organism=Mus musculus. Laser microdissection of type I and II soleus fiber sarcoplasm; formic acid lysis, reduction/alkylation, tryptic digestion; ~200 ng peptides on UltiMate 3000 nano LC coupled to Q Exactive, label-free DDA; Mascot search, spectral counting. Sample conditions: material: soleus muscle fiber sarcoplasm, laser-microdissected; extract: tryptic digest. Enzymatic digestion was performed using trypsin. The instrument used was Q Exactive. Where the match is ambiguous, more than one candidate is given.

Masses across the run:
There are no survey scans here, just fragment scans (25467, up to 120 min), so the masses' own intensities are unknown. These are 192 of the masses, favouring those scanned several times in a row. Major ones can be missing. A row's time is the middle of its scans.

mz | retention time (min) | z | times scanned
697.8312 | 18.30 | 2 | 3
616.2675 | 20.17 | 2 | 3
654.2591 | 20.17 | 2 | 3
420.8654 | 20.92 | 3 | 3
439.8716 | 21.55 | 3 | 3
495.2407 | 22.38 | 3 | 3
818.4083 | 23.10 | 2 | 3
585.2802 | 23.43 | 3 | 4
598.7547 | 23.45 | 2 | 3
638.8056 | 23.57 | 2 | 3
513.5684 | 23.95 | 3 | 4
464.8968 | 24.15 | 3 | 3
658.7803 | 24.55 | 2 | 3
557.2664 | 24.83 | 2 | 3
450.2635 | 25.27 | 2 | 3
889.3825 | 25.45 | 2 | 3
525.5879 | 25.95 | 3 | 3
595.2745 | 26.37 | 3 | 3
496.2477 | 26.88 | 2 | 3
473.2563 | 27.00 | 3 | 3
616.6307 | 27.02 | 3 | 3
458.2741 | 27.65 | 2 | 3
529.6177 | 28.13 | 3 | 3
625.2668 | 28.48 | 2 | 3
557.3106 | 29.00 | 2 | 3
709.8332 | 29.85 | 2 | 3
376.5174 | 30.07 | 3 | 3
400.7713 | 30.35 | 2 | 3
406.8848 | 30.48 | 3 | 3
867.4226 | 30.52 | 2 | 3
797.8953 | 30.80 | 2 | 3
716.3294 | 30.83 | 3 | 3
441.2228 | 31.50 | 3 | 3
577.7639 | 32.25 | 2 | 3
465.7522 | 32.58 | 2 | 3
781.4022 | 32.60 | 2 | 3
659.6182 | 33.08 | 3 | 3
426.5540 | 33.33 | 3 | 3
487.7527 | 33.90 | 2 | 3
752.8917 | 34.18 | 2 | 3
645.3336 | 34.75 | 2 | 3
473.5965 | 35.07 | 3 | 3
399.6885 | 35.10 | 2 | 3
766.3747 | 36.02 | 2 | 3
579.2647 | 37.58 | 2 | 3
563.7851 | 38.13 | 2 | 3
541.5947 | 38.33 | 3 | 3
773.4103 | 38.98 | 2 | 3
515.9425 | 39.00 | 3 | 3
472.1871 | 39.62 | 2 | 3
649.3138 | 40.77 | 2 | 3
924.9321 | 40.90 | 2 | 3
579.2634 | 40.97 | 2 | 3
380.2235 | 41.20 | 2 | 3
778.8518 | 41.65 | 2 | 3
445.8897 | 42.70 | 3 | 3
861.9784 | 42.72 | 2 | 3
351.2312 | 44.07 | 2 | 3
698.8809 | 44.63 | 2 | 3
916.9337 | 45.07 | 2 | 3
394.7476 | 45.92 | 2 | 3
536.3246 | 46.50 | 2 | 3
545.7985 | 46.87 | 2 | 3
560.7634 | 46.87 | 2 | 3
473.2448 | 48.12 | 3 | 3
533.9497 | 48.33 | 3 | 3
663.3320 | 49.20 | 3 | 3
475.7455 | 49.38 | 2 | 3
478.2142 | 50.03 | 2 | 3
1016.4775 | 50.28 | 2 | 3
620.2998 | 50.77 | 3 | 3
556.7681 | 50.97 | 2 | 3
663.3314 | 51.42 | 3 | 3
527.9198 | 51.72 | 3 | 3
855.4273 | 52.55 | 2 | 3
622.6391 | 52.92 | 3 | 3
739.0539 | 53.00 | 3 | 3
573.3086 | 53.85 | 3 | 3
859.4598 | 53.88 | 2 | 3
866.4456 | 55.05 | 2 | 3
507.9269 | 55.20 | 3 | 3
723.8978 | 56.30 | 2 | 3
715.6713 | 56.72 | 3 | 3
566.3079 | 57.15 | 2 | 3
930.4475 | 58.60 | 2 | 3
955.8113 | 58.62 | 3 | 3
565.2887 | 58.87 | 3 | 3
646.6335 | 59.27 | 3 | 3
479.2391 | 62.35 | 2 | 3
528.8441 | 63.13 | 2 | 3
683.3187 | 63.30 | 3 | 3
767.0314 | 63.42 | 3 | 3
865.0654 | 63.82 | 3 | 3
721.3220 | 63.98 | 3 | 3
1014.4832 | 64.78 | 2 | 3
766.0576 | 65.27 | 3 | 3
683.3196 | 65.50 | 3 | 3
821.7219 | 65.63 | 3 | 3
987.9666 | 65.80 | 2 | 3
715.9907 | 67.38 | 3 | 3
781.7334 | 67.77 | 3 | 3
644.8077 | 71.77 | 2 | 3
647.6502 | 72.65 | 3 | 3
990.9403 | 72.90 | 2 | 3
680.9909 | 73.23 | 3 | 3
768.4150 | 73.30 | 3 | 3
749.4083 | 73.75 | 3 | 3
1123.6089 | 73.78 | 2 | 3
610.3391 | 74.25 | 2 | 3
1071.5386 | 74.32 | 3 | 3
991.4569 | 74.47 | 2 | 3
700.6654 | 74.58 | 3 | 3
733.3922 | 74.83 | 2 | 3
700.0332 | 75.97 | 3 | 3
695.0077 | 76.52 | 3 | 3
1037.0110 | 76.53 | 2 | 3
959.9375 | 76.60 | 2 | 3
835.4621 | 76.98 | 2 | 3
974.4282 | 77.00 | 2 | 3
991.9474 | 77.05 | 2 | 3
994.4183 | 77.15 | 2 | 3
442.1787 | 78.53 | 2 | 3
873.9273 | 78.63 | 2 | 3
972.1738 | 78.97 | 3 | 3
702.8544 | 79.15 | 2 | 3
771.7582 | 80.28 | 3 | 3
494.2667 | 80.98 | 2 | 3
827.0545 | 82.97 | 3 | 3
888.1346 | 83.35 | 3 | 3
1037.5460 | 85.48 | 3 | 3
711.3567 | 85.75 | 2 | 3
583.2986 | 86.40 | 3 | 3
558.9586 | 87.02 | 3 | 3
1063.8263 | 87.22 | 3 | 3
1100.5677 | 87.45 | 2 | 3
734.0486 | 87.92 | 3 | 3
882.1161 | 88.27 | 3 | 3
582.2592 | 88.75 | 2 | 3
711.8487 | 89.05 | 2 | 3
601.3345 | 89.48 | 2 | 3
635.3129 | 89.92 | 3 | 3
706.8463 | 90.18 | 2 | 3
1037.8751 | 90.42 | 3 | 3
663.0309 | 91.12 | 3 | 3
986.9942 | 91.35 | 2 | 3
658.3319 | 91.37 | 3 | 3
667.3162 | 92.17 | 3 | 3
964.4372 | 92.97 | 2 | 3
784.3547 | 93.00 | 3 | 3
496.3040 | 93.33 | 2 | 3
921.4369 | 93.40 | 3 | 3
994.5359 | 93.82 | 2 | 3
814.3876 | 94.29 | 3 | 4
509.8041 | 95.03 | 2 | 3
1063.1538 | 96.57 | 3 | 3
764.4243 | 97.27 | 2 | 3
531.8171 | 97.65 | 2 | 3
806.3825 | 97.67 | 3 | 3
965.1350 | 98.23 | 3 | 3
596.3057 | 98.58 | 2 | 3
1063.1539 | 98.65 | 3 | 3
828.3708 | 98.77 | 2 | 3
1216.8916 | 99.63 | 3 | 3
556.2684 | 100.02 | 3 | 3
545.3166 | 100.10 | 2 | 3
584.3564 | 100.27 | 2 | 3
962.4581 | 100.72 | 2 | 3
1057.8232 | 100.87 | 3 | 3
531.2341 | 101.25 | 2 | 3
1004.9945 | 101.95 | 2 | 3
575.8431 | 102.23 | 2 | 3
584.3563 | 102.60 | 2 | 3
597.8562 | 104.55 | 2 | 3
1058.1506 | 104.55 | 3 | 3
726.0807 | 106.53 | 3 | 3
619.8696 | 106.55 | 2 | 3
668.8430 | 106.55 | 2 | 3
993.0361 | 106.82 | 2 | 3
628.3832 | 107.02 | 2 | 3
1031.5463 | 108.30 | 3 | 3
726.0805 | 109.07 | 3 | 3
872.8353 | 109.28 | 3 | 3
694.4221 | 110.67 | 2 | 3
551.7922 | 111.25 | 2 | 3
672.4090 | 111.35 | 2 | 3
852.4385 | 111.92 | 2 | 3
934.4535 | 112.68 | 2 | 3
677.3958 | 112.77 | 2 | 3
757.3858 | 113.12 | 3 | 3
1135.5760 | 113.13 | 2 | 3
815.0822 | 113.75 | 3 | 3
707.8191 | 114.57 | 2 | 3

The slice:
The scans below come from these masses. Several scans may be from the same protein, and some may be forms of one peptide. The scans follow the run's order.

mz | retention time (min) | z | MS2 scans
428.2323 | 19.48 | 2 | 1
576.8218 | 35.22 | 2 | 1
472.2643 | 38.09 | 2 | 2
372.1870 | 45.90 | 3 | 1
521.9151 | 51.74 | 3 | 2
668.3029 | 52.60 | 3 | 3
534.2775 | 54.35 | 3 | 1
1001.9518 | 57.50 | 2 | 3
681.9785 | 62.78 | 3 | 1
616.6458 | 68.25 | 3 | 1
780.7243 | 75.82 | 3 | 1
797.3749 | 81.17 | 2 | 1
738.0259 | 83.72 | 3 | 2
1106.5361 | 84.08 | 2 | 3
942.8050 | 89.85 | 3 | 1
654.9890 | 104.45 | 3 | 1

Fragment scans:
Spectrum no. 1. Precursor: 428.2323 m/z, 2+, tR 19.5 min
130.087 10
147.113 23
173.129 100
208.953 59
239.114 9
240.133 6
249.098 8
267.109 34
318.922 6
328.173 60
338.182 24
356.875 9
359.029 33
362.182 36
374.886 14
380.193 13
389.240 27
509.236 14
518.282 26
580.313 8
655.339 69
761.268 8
Peak assignments:
- 147.11: y1
- 389.24: y3
- 518.28: y4
- 655.34: y5
- 328.17: y5²⁺
- 338.18: b3
- 580.31: b5
- 130.09: y1-NH3
- 173.13: a2
- 239.11: HE-CO internal
- 249.10: HE-H2O internal
- 267.11: HE internal
- 362.18: IHE-H2O internal
- 380.19: IHE internal
- 509.24: HELE internal
Assignment: SIHELEK (almost certain, 98%)

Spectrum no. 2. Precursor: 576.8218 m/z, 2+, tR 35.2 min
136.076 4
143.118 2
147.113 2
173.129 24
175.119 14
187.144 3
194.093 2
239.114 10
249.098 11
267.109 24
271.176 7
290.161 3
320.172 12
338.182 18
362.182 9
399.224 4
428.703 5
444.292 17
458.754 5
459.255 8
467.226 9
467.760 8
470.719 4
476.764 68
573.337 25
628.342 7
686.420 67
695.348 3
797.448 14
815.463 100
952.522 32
Compared with scan 1, this peptide measures about 297.18 Da heavier. The peaks in common include that scan's b3. Shifted by that mass, divided by the ion's charge: that scan's y1 to 444.29 (y3 here), y3 to 686.42 (y5 here), y4 to 815.46 (y6 here), y5 to 952.52 (y7 here), y5²⁺ to 476.76 (y7²⁺ here).
Peak assignments:
- 175.12: y1
- 444.29: y3
- 573.34: y4
- 686.42: y5
- 815.46: y6
- 952.52: y7
- 476.76: y7²⁺
- 338.18: b3
- 467.23: b4
- 271.18: y2-NH3
- 797.45: y6-H2O
- 467.76: y7-H2O²⁺
- 320.17: b3-H2O
- 173.13: a2
- 239.11: HE-CO internal
- 249.10: HE-H2O internal
- 267.11: HE internal
- 399.22: LEK(fo) internal
Assignment: SIHELEK(fo)IR (highly likely, 90%)

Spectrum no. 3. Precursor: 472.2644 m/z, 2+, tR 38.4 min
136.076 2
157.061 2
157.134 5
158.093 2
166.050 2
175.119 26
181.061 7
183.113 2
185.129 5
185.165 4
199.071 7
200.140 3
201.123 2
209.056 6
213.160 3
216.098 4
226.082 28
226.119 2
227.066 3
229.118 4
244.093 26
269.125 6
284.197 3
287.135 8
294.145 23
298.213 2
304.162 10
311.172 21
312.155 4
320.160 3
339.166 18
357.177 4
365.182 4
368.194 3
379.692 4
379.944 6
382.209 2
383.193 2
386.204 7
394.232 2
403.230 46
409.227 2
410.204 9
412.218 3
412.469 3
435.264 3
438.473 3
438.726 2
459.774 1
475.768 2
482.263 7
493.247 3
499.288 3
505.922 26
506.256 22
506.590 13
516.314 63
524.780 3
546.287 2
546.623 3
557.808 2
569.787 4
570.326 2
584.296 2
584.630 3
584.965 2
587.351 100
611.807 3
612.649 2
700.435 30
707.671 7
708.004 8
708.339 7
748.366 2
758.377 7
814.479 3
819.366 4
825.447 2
Peak assignments:
- 175.12: y1
- 304.16: y2
- 403.23: y3
- 516.31: y4
- 587.35: y5
- 700.44: y6
- 814.48: y7
- 244.09: b2
- 357.18: b3
- 158.09: y1-NH3
- 287.14: y2-NH3
- 386.20: y3-NH3
- 499.29: y4-NH3
- 570.33: y5-NH3
- 226.08: b2-H2O
- 227.07: b2-NH3
- 339.17: b3-H2O
- 410.20: b4-H2O
- 216.10: a2
- 157.13: IA-CO internal
- 185.13: IA internal
- 185.17: IV-CO internal
- 201.12: VE-CO internal
- 213.16: IV internal
- 229.12: VE internal
- 284.20: AIV internal
- 298.21: IAI internal
Assignment: ENIAIVER (almost certain, 99%)

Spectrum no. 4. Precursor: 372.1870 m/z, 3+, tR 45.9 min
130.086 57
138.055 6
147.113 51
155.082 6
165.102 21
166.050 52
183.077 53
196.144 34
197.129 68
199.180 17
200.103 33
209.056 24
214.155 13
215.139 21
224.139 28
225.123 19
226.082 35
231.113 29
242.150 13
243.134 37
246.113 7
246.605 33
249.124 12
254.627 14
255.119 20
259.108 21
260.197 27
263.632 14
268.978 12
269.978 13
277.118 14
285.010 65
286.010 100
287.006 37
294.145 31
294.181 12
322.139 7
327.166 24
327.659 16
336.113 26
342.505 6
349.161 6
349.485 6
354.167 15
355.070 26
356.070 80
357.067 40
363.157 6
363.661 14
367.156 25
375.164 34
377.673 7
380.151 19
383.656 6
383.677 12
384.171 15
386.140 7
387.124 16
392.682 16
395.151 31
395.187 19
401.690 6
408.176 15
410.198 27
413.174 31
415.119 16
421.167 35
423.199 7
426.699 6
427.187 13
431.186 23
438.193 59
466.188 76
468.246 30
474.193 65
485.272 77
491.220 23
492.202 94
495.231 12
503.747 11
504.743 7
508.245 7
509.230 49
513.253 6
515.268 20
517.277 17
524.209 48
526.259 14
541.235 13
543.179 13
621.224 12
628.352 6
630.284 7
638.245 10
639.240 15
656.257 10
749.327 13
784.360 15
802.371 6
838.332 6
Peak assignments:
- 147.11: y1
- 260.20: y2
- 802.37: y6
- 401.69: y6²⁺
- 200.10: b2
- 466.19: b4
- 130.09: y1-NH3
- 485.27: y4-NH3
- 784.36: y6-H2O
- 392.68: y6-H2O²⁺
- 513.25: y8-H2O²⁺
- 183.08: b2-NH3
- 838.33: b7-NH3
- 438.19: a4
Assignment: AQLEFNQIK with an aluminium ion in place of three protons (+23.958 Da) (unlocalised) (highly likely, 90%)

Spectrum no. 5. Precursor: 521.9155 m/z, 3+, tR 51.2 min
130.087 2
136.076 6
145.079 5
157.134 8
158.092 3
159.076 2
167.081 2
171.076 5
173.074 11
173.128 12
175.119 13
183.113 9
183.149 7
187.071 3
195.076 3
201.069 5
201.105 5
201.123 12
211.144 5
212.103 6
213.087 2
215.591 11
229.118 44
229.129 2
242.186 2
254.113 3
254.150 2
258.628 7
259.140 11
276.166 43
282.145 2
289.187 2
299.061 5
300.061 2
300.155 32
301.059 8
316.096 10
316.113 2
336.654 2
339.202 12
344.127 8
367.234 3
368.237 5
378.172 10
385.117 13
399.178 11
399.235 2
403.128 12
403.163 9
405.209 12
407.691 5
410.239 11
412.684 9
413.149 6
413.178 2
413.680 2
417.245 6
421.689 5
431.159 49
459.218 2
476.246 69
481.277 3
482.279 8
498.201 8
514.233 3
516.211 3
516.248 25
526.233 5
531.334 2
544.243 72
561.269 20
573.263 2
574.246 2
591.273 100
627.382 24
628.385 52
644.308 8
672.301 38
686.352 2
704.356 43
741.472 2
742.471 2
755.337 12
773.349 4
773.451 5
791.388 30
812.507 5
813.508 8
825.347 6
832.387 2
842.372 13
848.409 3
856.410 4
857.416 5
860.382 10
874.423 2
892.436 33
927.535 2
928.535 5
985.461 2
Peak assignments:
- 175.12: y1
- 276.17: y2
- 405.21: y3
- 476.25: y4
- 591.27: y5
- 704.36: y6
- 791.39: y7
- 892.44: y8
- 344.13: b3
- 431.16: b4
- 544.24: b5
- 672.30: b6
- 773.35: b7
- 860.38: b8
- 158.09: y1-NH3
- 259.14: y2-NH3
- 459.22: y4-NH3
- 573.26: y5-H2O
- 574.25: y5-NH3
- 686.35: y6-H2O
- 874.42: y8-H2O
- 183.11: b2-CH4SO
- 413.15: b4-H2O
- 526.23: b5-H2O
- 755.34: b7-H2O
- 842.37: b8-H2O
- 403.16: a4
- 516.25: a5
- 644.31: a6
- 832.39: a8
- 159.08: DA-CO internal
- 173.13: SL-CO internal
- 187.07: DA internal
- 201.12: SL internal
- 229.12: LD internal
- 300.16: LDA internal
- 316.11: DAE internal
Assignment: M(ox)VD(-h2o)SLQTSLDAETR (more likely than not, 80%) / M(ox)VDS(-h2o)LQTSLDAETR (less likely, 5%)
Same sequence; the site is what is uncertain.

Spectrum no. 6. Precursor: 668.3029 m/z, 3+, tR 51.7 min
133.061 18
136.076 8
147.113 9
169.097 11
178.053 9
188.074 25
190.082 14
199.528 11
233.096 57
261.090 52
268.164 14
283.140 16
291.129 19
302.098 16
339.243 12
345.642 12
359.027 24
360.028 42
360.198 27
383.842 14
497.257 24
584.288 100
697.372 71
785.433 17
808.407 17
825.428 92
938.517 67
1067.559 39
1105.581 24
Peak assignments:
- 360.20: y3
- 497.26: y4
- 584.29: y5
- 697.37: y6
- 825.43: y7
- 938.52: y8
- 1067.56: y9
- 261.09: b2
- 808.41: y7-NH3
- 233.10: a2
- 302.10: EGD internal
Assignment: MEGDLNEM(ox)EIQLSHANR (highly likely, 95%) / M(ox)EGDLNEMEIQLSHANR (less likely, 5%)
Same sequence; the site is what is uncertain.

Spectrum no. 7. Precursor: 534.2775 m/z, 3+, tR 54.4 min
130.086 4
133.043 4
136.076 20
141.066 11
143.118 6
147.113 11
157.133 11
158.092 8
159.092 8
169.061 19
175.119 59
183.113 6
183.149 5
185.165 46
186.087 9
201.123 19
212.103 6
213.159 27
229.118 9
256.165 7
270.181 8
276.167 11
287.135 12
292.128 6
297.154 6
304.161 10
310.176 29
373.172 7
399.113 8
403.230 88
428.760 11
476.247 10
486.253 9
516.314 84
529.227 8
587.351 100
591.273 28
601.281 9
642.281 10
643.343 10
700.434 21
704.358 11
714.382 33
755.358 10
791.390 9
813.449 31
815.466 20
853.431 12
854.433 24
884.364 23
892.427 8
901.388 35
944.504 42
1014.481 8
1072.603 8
Relative to scan 3, the neutral mass is about 657.30 Da heavier. Shared peaks include that scan's y1, y2, y3, y4, y5 and y6. Moved by the same mass: that scan's b2 to 901.39 (b8 here), b3 to 1014.48 (b9 here).
Peak assignments:
- 175.12: y1
- 304.16: y2
- 403.23: y3
- 516.31: y4
- 587.35: y5
- 700.43: y6
- 815.47: y7
- 944.50: y8
- 1072.60: y9
- 186.09: b2
- 529.23: b5
- 901.39: b8
- 1014.48: b9
- 287.14: y2-NH3
- 169.06: b2-NH3
- 399.11: b4-NH3
- 884.36: b8-NH3
- 158.09: a2
- 185.17: IV-CO internal
- 201.12: DL-CO internal
- 213.16: IV internal
- 229.12: DL internal
- 373.17: KEN(deam) internal
- 486.25: DLKE internal
Assignment: ANDDLKEN(deam)IAIVER (almost certain, 99%)

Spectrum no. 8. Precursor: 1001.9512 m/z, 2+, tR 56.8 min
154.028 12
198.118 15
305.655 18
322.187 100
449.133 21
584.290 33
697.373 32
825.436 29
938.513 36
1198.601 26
Same neutral mass as scan 6, in a different charge state, but 5 min later. A modification may sit on another residue here, which would move the fragments between the two sites. The peaks in common include scan 6's y5, y6, y7 and y8.
Peak assignments:
- 584.29: y5
- 697.37: y6
- 825.44: y7
- 938.51: y8
- 1198.60: y10
- 449.13: b4
Assignment: M(ox)EGDLNEMEIQLSHANR (highly likely, 90%)

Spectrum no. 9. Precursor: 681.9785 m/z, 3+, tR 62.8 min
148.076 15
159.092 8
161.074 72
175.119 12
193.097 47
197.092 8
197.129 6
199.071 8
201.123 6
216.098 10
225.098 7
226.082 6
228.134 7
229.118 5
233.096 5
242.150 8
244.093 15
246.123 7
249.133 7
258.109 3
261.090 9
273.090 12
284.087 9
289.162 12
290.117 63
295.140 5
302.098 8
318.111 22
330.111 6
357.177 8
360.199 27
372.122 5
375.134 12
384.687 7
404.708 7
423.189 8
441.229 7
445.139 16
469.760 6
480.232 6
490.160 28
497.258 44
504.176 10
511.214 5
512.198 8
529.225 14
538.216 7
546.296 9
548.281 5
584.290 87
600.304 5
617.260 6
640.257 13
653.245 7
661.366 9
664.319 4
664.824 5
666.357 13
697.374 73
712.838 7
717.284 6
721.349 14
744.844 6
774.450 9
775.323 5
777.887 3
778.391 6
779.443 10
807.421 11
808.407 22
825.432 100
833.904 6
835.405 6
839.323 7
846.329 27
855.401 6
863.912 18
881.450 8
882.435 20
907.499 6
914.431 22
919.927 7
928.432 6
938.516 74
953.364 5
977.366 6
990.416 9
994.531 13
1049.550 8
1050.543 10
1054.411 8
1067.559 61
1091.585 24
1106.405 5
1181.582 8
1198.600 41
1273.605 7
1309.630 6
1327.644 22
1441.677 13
Peak assignments:
- 175.12: y1
- 289.16: y2
- 360.20: y3
- 497.26: y4
- 249.13: y4²⁺
- 584.29: y5
- 697.37: y6
- 825.43: y7
- 938.52: y8
- 469.76: y8²⁺
- 1067.56: y9
- 1198.60: y10
- 1327.64: y11
- 664.32: y11²⁺
- 1441.68: y12
- 721.35: y12²⁺
- 777.89: y13²⁺
- 835.41: y14²⁺
- 863.91: y15²⁺
- 928.43: y16²⁺
- 318.11: b2
- 375.13: b3
- 490.16: b4
- 717.28: b6
- 846.33: b7
- 977.37: b8
- 1106.41: b9
- 480.23: y4-NH3
- 807.42: y7-H2O
- 808.41: y7-NH3
- 404.71: y7-NH3²⁺
- 1049.55: y9-H2O
- 1181.58: y10-NH3
- 1309.63: y11-H2O
- 712.84: y12-NH3²⁺
- 855.40: y15-NH3²⁺
- 919.93: y16-NH3²⁺
- 161.07: a1
- 290.12: a2
- 201.12: LS internal
- 216.10: NE-CO internal
- 225.10: SH internal
- 226.08: NE-H2O internal
- 228.13: LN internal
- 229.12: DL internal
- 233.10: EM-CO internal
- 242.15: IQ internal
- 244.09: NE internal
- 261.09: EM internal
- 284.09: EGD-H2O internal
- 302.10: EGD internal
- 357.18: LNE internal
- 504.18: NEME internal
- 664.82: y11²⁺ iso1
- 778.39: y13²⁺ iso1
Assignment: (cam)-MEGDLNEMEIQLSHANR (about even, 50%) / M(cam)EGDLNEMEIQLSHANR (less likely, 35%)
Same sequence; the site is what is uncertain.

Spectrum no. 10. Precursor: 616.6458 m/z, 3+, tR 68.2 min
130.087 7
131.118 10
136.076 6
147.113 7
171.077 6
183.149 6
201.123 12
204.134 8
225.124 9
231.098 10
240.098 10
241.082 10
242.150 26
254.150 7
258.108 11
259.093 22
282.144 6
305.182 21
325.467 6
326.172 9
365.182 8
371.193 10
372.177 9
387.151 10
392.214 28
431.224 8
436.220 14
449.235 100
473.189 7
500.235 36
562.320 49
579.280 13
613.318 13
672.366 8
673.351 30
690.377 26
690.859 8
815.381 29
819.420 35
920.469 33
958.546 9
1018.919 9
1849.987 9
Peak assignments:
- 147.11: y1
- 204.13: y2
- 305.18: y3
- 392.21: y4
- 449.24: y5
- 225.12: y5²⁺
- 562.32: y6
- 690.38: y7
- 819.42: y8
- 920.47: y9
- 242.15: b2
- 371.19: b3
- 500.24: b4
- 613.32: b5
- 815.38: b7
- 130.09: y1-NH3
- 431.22: y5-H2O
- 672.37: y7-H2O
- 673.35: y7-NH3
- 201.12: IS internal
- 231.10: TE internal
- 240.10: QE-H2O internal
- 241.08: EE-H2O internal
- 258.11: QE internal
- 259.09: EE internal
- 372.18: EEI internal
- 387.15: QEE internal
Assignment: LQEEISDLTEQLGSTGK (almost certain, 99%)

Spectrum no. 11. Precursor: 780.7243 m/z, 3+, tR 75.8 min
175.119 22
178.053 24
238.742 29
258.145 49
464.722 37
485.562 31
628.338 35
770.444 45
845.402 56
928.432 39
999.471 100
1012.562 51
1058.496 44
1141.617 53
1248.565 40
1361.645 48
Peak assignments:
- 928.43: y8
- 464.72: y8²⁺
- 999.47: y9
- 770.44: b7
- 1012.56: b9
- 1141.62: b10
Assignment: KLELQSALEEAEASLEHEEGK (highly likely, 90%)

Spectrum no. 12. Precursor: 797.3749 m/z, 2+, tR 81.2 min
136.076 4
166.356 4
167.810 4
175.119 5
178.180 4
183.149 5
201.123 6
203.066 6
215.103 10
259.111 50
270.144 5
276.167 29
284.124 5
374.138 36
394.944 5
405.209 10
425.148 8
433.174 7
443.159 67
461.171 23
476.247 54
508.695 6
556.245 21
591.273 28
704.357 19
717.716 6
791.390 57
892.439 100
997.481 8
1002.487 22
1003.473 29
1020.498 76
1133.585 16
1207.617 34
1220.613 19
Peak assignments:
- 175.12: y1
- 276.17: y2
- 405.21: y3
- 476.25: y4
- 591.27: y5
- 704.36: y6
- 791.39: y7
- 892.44: y8
- 1020.50: y9
- 1133.59: y10
- 1220.61: y11
- 259.11: b2
- 374.14: b3
- 461.17: b4
- 1003.47: b9
- 1002.49: y9-H2O
- 443.16: b4-H2O
- 556.25: b5-H2O
- 433.17: a4
- 201.12: SL internal
- 203.07: DS internal
- 215.10: VD internal
Assignment: (fo)-MVDSLQTSLDAETR (highly likely, 90%)

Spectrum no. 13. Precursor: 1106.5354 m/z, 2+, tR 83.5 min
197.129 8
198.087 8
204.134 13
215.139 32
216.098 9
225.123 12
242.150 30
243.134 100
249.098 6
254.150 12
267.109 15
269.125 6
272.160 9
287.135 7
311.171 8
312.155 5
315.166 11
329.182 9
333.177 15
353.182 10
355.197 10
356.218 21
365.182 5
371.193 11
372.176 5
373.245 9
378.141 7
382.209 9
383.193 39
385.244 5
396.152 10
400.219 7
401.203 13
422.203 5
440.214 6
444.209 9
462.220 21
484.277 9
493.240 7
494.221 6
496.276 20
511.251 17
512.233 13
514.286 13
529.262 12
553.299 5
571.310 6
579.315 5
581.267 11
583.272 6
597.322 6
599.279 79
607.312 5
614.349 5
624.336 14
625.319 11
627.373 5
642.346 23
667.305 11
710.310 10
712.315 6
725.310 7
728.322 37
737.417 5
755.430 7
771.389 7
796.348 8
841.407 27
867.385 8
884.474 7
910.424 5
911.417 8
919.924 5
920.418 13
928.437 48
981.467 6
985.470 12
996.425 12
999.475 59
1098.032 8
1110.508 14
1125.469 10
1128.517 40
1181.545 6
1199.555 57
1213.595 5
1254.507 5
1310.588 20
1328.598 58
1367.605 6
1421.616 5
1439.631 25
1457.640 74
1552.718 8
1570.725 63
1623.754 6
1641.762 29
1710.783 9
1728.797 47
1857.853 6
Against scan 11, this peptide measures about 128.09 Da lighter. The peaks in common include that scan's y8 and y9. Moved by the same mass: that scan's b7 to 642.35 (b6 here), b9 to 884.47 (b8 here).
Peak assignments:
- 204.13: y2
- 333.18: y3
- 462.22: y4
- 599.28: y5
- 728.32: y6
- 841.41: y7
- 928.44: y8
- 999.48: y9
- 1128.52: y10
- 1199.56: y11
- 1328.60: y12
- 1457.64: y13
- 1570.73: y14
- 1641.76: y15
- 1728.80: y16
- 985.47: y18²⁺
- 243.13: b2
- 356.22: b3
- 484.28: b4
- 571.31: b5
- 642.35: b6
- 755.43: b7
- 884.47: b8
- 1213.60: b11
- 315.17: y3-H2O
- 444.21: y4-H2O
- 581.27: y5-H2O
- 710.31: y6-H2O
- 910.42: y8-H2O
- 911.42: y8-NH3
- 981.47: y9-H2O
- 1110.51: y10-H2O
- 1181.55: y11-H2O
- 1310.59: y12-H2O
- 1439.63: y13-H2O
- 1552.72: y14-H2O
- 1623.75: y15-H2O
- 1710.78: y16-H2O
- 919.92: y17-H2O²⁺
- 920.42: y17-NH3²⁺
- 225.12: b2-H2O
- 553.30: b5-H2O
- 624.34: b6-H2O
- 625.32: b6-NH3
- 737.42: b7-H2O
- 215.14: a2
- 614.35: a6
- 198.09: QS-H2O internal
- 216.10: QS internal
- 242.15: LQ internal
- 249.10: EH-H2O internal
- 254.15: SAL-H2O internal
- 267.11: EH internal
- 269.13: QSA-H2O internal
- 272.16: SAL internal
- 287.14: QSA internal
- 311.17: LQS-H2O internal
- 329.18: LQS internal
- 353.18: ELQ-H2O internal
- 371.19: ELQ internal
- 372.18: LEE internal
- 378.14: EHE-H2O internal
- 396.15: EHE internal
- 400.22: LQSA internal
- 401.20: SALE internal
Assignment: LELQSALEEAEASLEHEEGK (almost certain, 99%)

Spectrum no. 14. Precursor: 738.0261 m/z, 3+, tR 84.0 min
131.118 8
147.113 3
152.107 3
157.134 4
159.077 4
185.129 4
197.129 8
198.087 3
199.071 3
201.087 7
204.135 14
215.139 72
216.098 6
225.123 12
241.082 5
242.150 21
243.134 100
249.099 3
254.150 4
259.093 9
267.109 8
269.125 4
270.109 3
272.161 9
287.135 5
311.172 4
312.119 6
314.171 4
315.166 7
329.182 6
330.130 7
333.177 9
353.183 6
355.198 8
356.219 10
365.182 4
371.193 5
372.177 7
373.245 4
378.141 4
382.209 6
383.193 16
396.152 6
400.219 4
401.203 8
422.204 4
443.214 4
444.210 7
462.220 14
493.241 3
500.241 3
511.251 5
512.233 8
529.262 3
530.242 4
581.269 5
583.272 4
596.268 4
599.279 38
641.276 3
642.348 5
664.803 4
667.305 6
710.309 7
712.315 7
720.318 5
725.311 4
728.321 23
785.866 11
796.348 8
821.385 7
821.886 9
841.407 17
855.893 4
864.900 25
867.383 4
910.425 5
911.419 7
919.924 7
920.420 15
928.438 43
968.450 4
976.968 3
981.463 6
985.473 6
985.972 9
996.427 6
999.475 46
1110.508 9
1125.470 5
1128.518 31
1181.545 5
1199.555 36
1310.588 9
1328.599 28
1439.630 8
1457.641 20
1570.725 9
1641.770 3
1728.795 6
Same neutral mass as scan 13, in a different charge state and at about the same time. Recurring here: scan 13's y10, y11, y12, y13, y14, y15, y16 and y18²⁺.
Peak assignments:
- 147.11: y1
- 204.14: y2
- 333.18: y3
- 462.22: y4
- 599.28: y5
- 728.32: y6
- 841.41: y7
- 928.44: y8
- 999.48: y9
- 500.24: y9²⁺
- 1128.52: y10
- 1199.56: y11
- 1328.60: y12
- 664.80: y12²⁺
- 1457.64: y13
- 1570.73: y14
- 785.87: y14²⁺
- 1641.77: y15
- 821.39: y15²⁺
- 1728.80: y16
- 864.90: y16²⁺
- 985.47: y18²⁺
- 243.13: b2
- 356.22: b3
- 642.35: b6
- 315.17: y3-H2O
- 444.21: y4-H2O
- 581.27: y5-H2O
- 710.31: y6-H2O
- 910.43: y8-H2O
- 911.42: y8-NH3
- 981.46: y9-H2O
- 1110.51: y10-H2O
- 1181.55: y11-H2O
- 1310.59: y12-H2O
- 1439.63: y13-H2O
- 720.32: y13-H2O²⁺
- 855.89: y16-H2O²⁺
- 919.92: y17-H2O²⁺
- 920.42: y17-NH3²⁺
- 976.97: y18-NH3²⁺
- 225.12: b2-H2O
- 215.14: a2
- 157.13: AL-CO internal
- 159.08: SA internal
- 185.13: AL internal
- 198.09: QS-H2O internal
- 201.09: EA internal
- 216.10: QS internal
- 241.08: EE-H2O internal
- 242.15: LQ internal
- 249.10: EH-H2O internal
- 254.15: SAL-H2O internal
- 259.09: EE internal
- 267.11: EH internal
- 269.13: QSA-H2O internal
- 272.16: SAL internal
- 287.14: QSA internal
- 311.17: LQS-H2O internal
- 312.12: EEA-H2O internal
- 314.17: ALE internal
- 329.18: LQS internal
- 330.13: EEA internal
- 353.18: ELQ-H2O internal
- 371.19: ELQ internal
- 372.18: LEE internal
- 378.14: EHE-H2O internal
- 396.15: EHE internal
- 400.22: LQSA internal
- 401.20: SALE internal
- 443.21: ALEE internal
- 821.89: y15²⁺ iso1
- 985.97: y18²⁺ iso1
Assignment: LELQSALEEAEASLEHEEGK (almost certain, 99%)

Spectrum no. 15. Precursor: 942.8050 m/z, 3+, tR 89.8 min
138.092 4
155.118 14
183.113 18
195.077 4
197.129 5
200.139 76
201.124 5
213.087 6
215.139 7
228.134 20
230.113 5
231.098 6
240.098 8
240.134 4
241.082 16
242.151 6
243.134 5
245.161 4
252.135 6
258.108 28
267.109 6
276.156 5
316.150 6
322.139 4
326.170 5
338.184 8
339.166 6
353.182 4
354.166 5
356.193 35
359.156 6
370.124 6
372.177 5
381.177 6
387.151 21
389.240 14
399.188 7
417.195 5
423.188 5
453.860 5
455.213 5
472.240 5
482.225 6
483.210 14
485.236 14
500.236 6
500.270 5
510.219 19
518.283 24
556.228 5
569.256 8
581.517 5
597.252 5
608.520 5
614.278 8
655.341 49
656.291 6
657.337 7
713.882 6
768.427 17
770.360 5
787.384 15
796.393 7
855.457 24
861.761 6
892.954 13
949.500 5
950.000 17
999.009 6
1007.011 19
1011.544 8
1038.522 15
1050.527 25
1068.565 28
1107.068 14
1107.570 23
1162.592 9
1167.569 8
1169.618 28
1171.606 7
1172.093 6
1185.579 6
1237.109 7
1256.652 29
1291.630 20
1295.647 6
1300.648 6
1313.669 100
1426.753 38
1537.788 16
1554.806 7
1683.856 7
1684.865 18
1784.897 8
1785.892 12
Against scan 1, this peptide measures about 1970.94 Da heavier. Shared peaks include scan 1's y3, y4 and y5.
Peak assignments:
- 276.16: y2
- 389.24: y3
- 518.28: y4
- 655.34: y5
- 768.43: y6
- 855.46: y7
- 1011.54: y8
- 1068.57: y9
- 1169.62: y10
- 1256.65: y11
- 1313.67: y12
- 657.34: y12²⁺
- 1426.75: y13
- 713.88: y13²⁺
- 1554.81: y14
- 1683.86: y15
- 1784.90: y16
- 892.95: y16²⁺
- 949.50: y17²⁺
- 1007.01: y18²⁺
- 1050.53: y19²⁺
- 1107.07: y20²⁺
- 228.13: b2
- 356.19: b3
- 485.24: b4
- 614.28: b5
- 500.27: y4-H2O
- 1537.79: y14-NH3
- 1162.59: y21-H2O²⁺
- 1291.63: y23-NH3²⁺
- 338.18: b3-H2O
- 339.17: b3-NH3
- 597.25: b5-NH3
- 200.14: a2
- 183.11: IS-H2O internal
- 197.13: LT-H2O internal
- 201.12: IS internal
- 213.09: TE-H2O internal
- 215.14: LT internal
- 230.11: QE-CO internal
- 231.10: TE internal
- 240.10: QE-H2O internal
- 242.15: LQ internal
- 243.13: EI internal
- 258.11: QE internal
- 267.11: HE internal
- 316.15: ISD internal
- 354.17: EEI-H2O internal
- 359.16: TEQ internal
- 372.18: EEI internal
- 387.15: QEE internal
- 417.20: SDLT internal
- 472.24: LTEQ internal
- 500.24: LQEE internal
- 1107.57: y20²⁺ iso1
- 1785.89: y16 iso1
Assignment: NLQEEISDLTEQLGSTGK(fo)SIHELEK (highly likely, 90%)

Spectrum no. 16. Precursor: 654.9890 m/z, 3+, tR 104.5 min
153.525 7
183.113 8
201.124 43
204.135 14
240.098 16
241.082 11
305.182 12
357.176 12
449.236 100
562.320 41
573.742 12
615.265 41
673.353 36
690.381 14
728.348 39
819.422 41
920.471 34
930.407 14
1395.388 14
Against scan 10, the neutral mass is about 115.03 Da heavier. The peaks in common include scan 10's y2, y3, y5, y6, y7, y8 and y9. Moved by the same mass: that scan's b2 to 357.18 (b3 here), b4 to 615.27 (b5 here), b5 to 728.35 (b6 here), b7 to 930.41 (b8 here).
Peak assignments:
- 204.14: y2
- 305.18: y3
- 449.24: y5
- 562.32: y6
- 690.38: y7
- 819.42: y8
- 920.47: y9
- 357.18: b3
- 615.27: b5
- 728.35: b6
- 930.41: b8
- 673.35: y7-NH3
- 201.12: a2
Assignment: N(deam)LQEEISDLTEQLGSTGK (highly likely, 95%)

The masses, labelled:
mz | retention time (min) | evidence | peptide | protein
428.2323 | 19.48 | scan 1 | SIHELEK | Myh7 (or a close relative)
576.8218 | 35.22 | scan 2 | SIHELEK(fo)IR | Myh7
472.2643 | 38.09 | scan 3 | ENIAIVER | Myh7 (or a close relative)
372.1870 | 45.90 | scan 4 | AQLEFNQIK, carrying an aluminium ion in place of three protons (+23.958 Da) at an undetermined site | Myh7 (or a close relative)
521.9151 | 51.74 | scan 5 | M(ox)VD(-h2o)SLQTSLDAETR (site uncertain) | Myh7 (or a close relative)
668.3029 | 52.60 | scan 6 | MEGDLNEM(ox)EIQLSHANR (site uncertain) | Myh7
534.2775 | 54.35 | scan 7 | ANDDLKEN(deam)IAIVER | Myh7 (or a close relative)
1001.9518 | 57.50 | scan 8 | M(ox)EGDLNEMEIQLSHANR | Myh7
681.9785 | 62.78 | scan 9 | (cam)-MEGDLNEMEIQLSHANR (site uncertain) | Myh7
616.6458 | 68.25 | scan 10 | LQEEISDLTEQLGSTGK | Myh7
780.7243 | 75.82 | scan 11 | KLELQSALEEAEASLEHEEGK | Myh7 (or a close relative)
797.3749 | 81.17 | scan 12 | (fo)-MVDSLQTSLDAETR | Myh7 (or a close relative)
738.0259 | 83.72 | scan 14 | LELQSALEEAEASLEHEEGK | Myh7 (or a close relative)
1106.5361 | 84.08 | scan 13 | LELQSALEEAEASLEHEEGK | Myh7 (or a close relative)
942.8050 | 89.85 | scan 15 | NLQEEISDLTEQLGSTGK(fo)SIHELEK | Myh7
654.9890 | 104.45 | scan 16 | N(deam)LQEEISDLTEQLGSTGK | Myh7

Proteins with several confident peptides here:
- Scans 1, 2, 3, 4, 5, 6, 7, 8, 9, 10, 11, 12, 13, 14, 15 and 16: 12 peptides of Myosin-7 (Myh7, Q91Z83). These scans cover residues 1504-1530, 1537-1557, 1561-1569, 1593-1606, 1618-1634 and 1663-1676 of its 1935 residues. 7 of the peptides could also come from a close relative.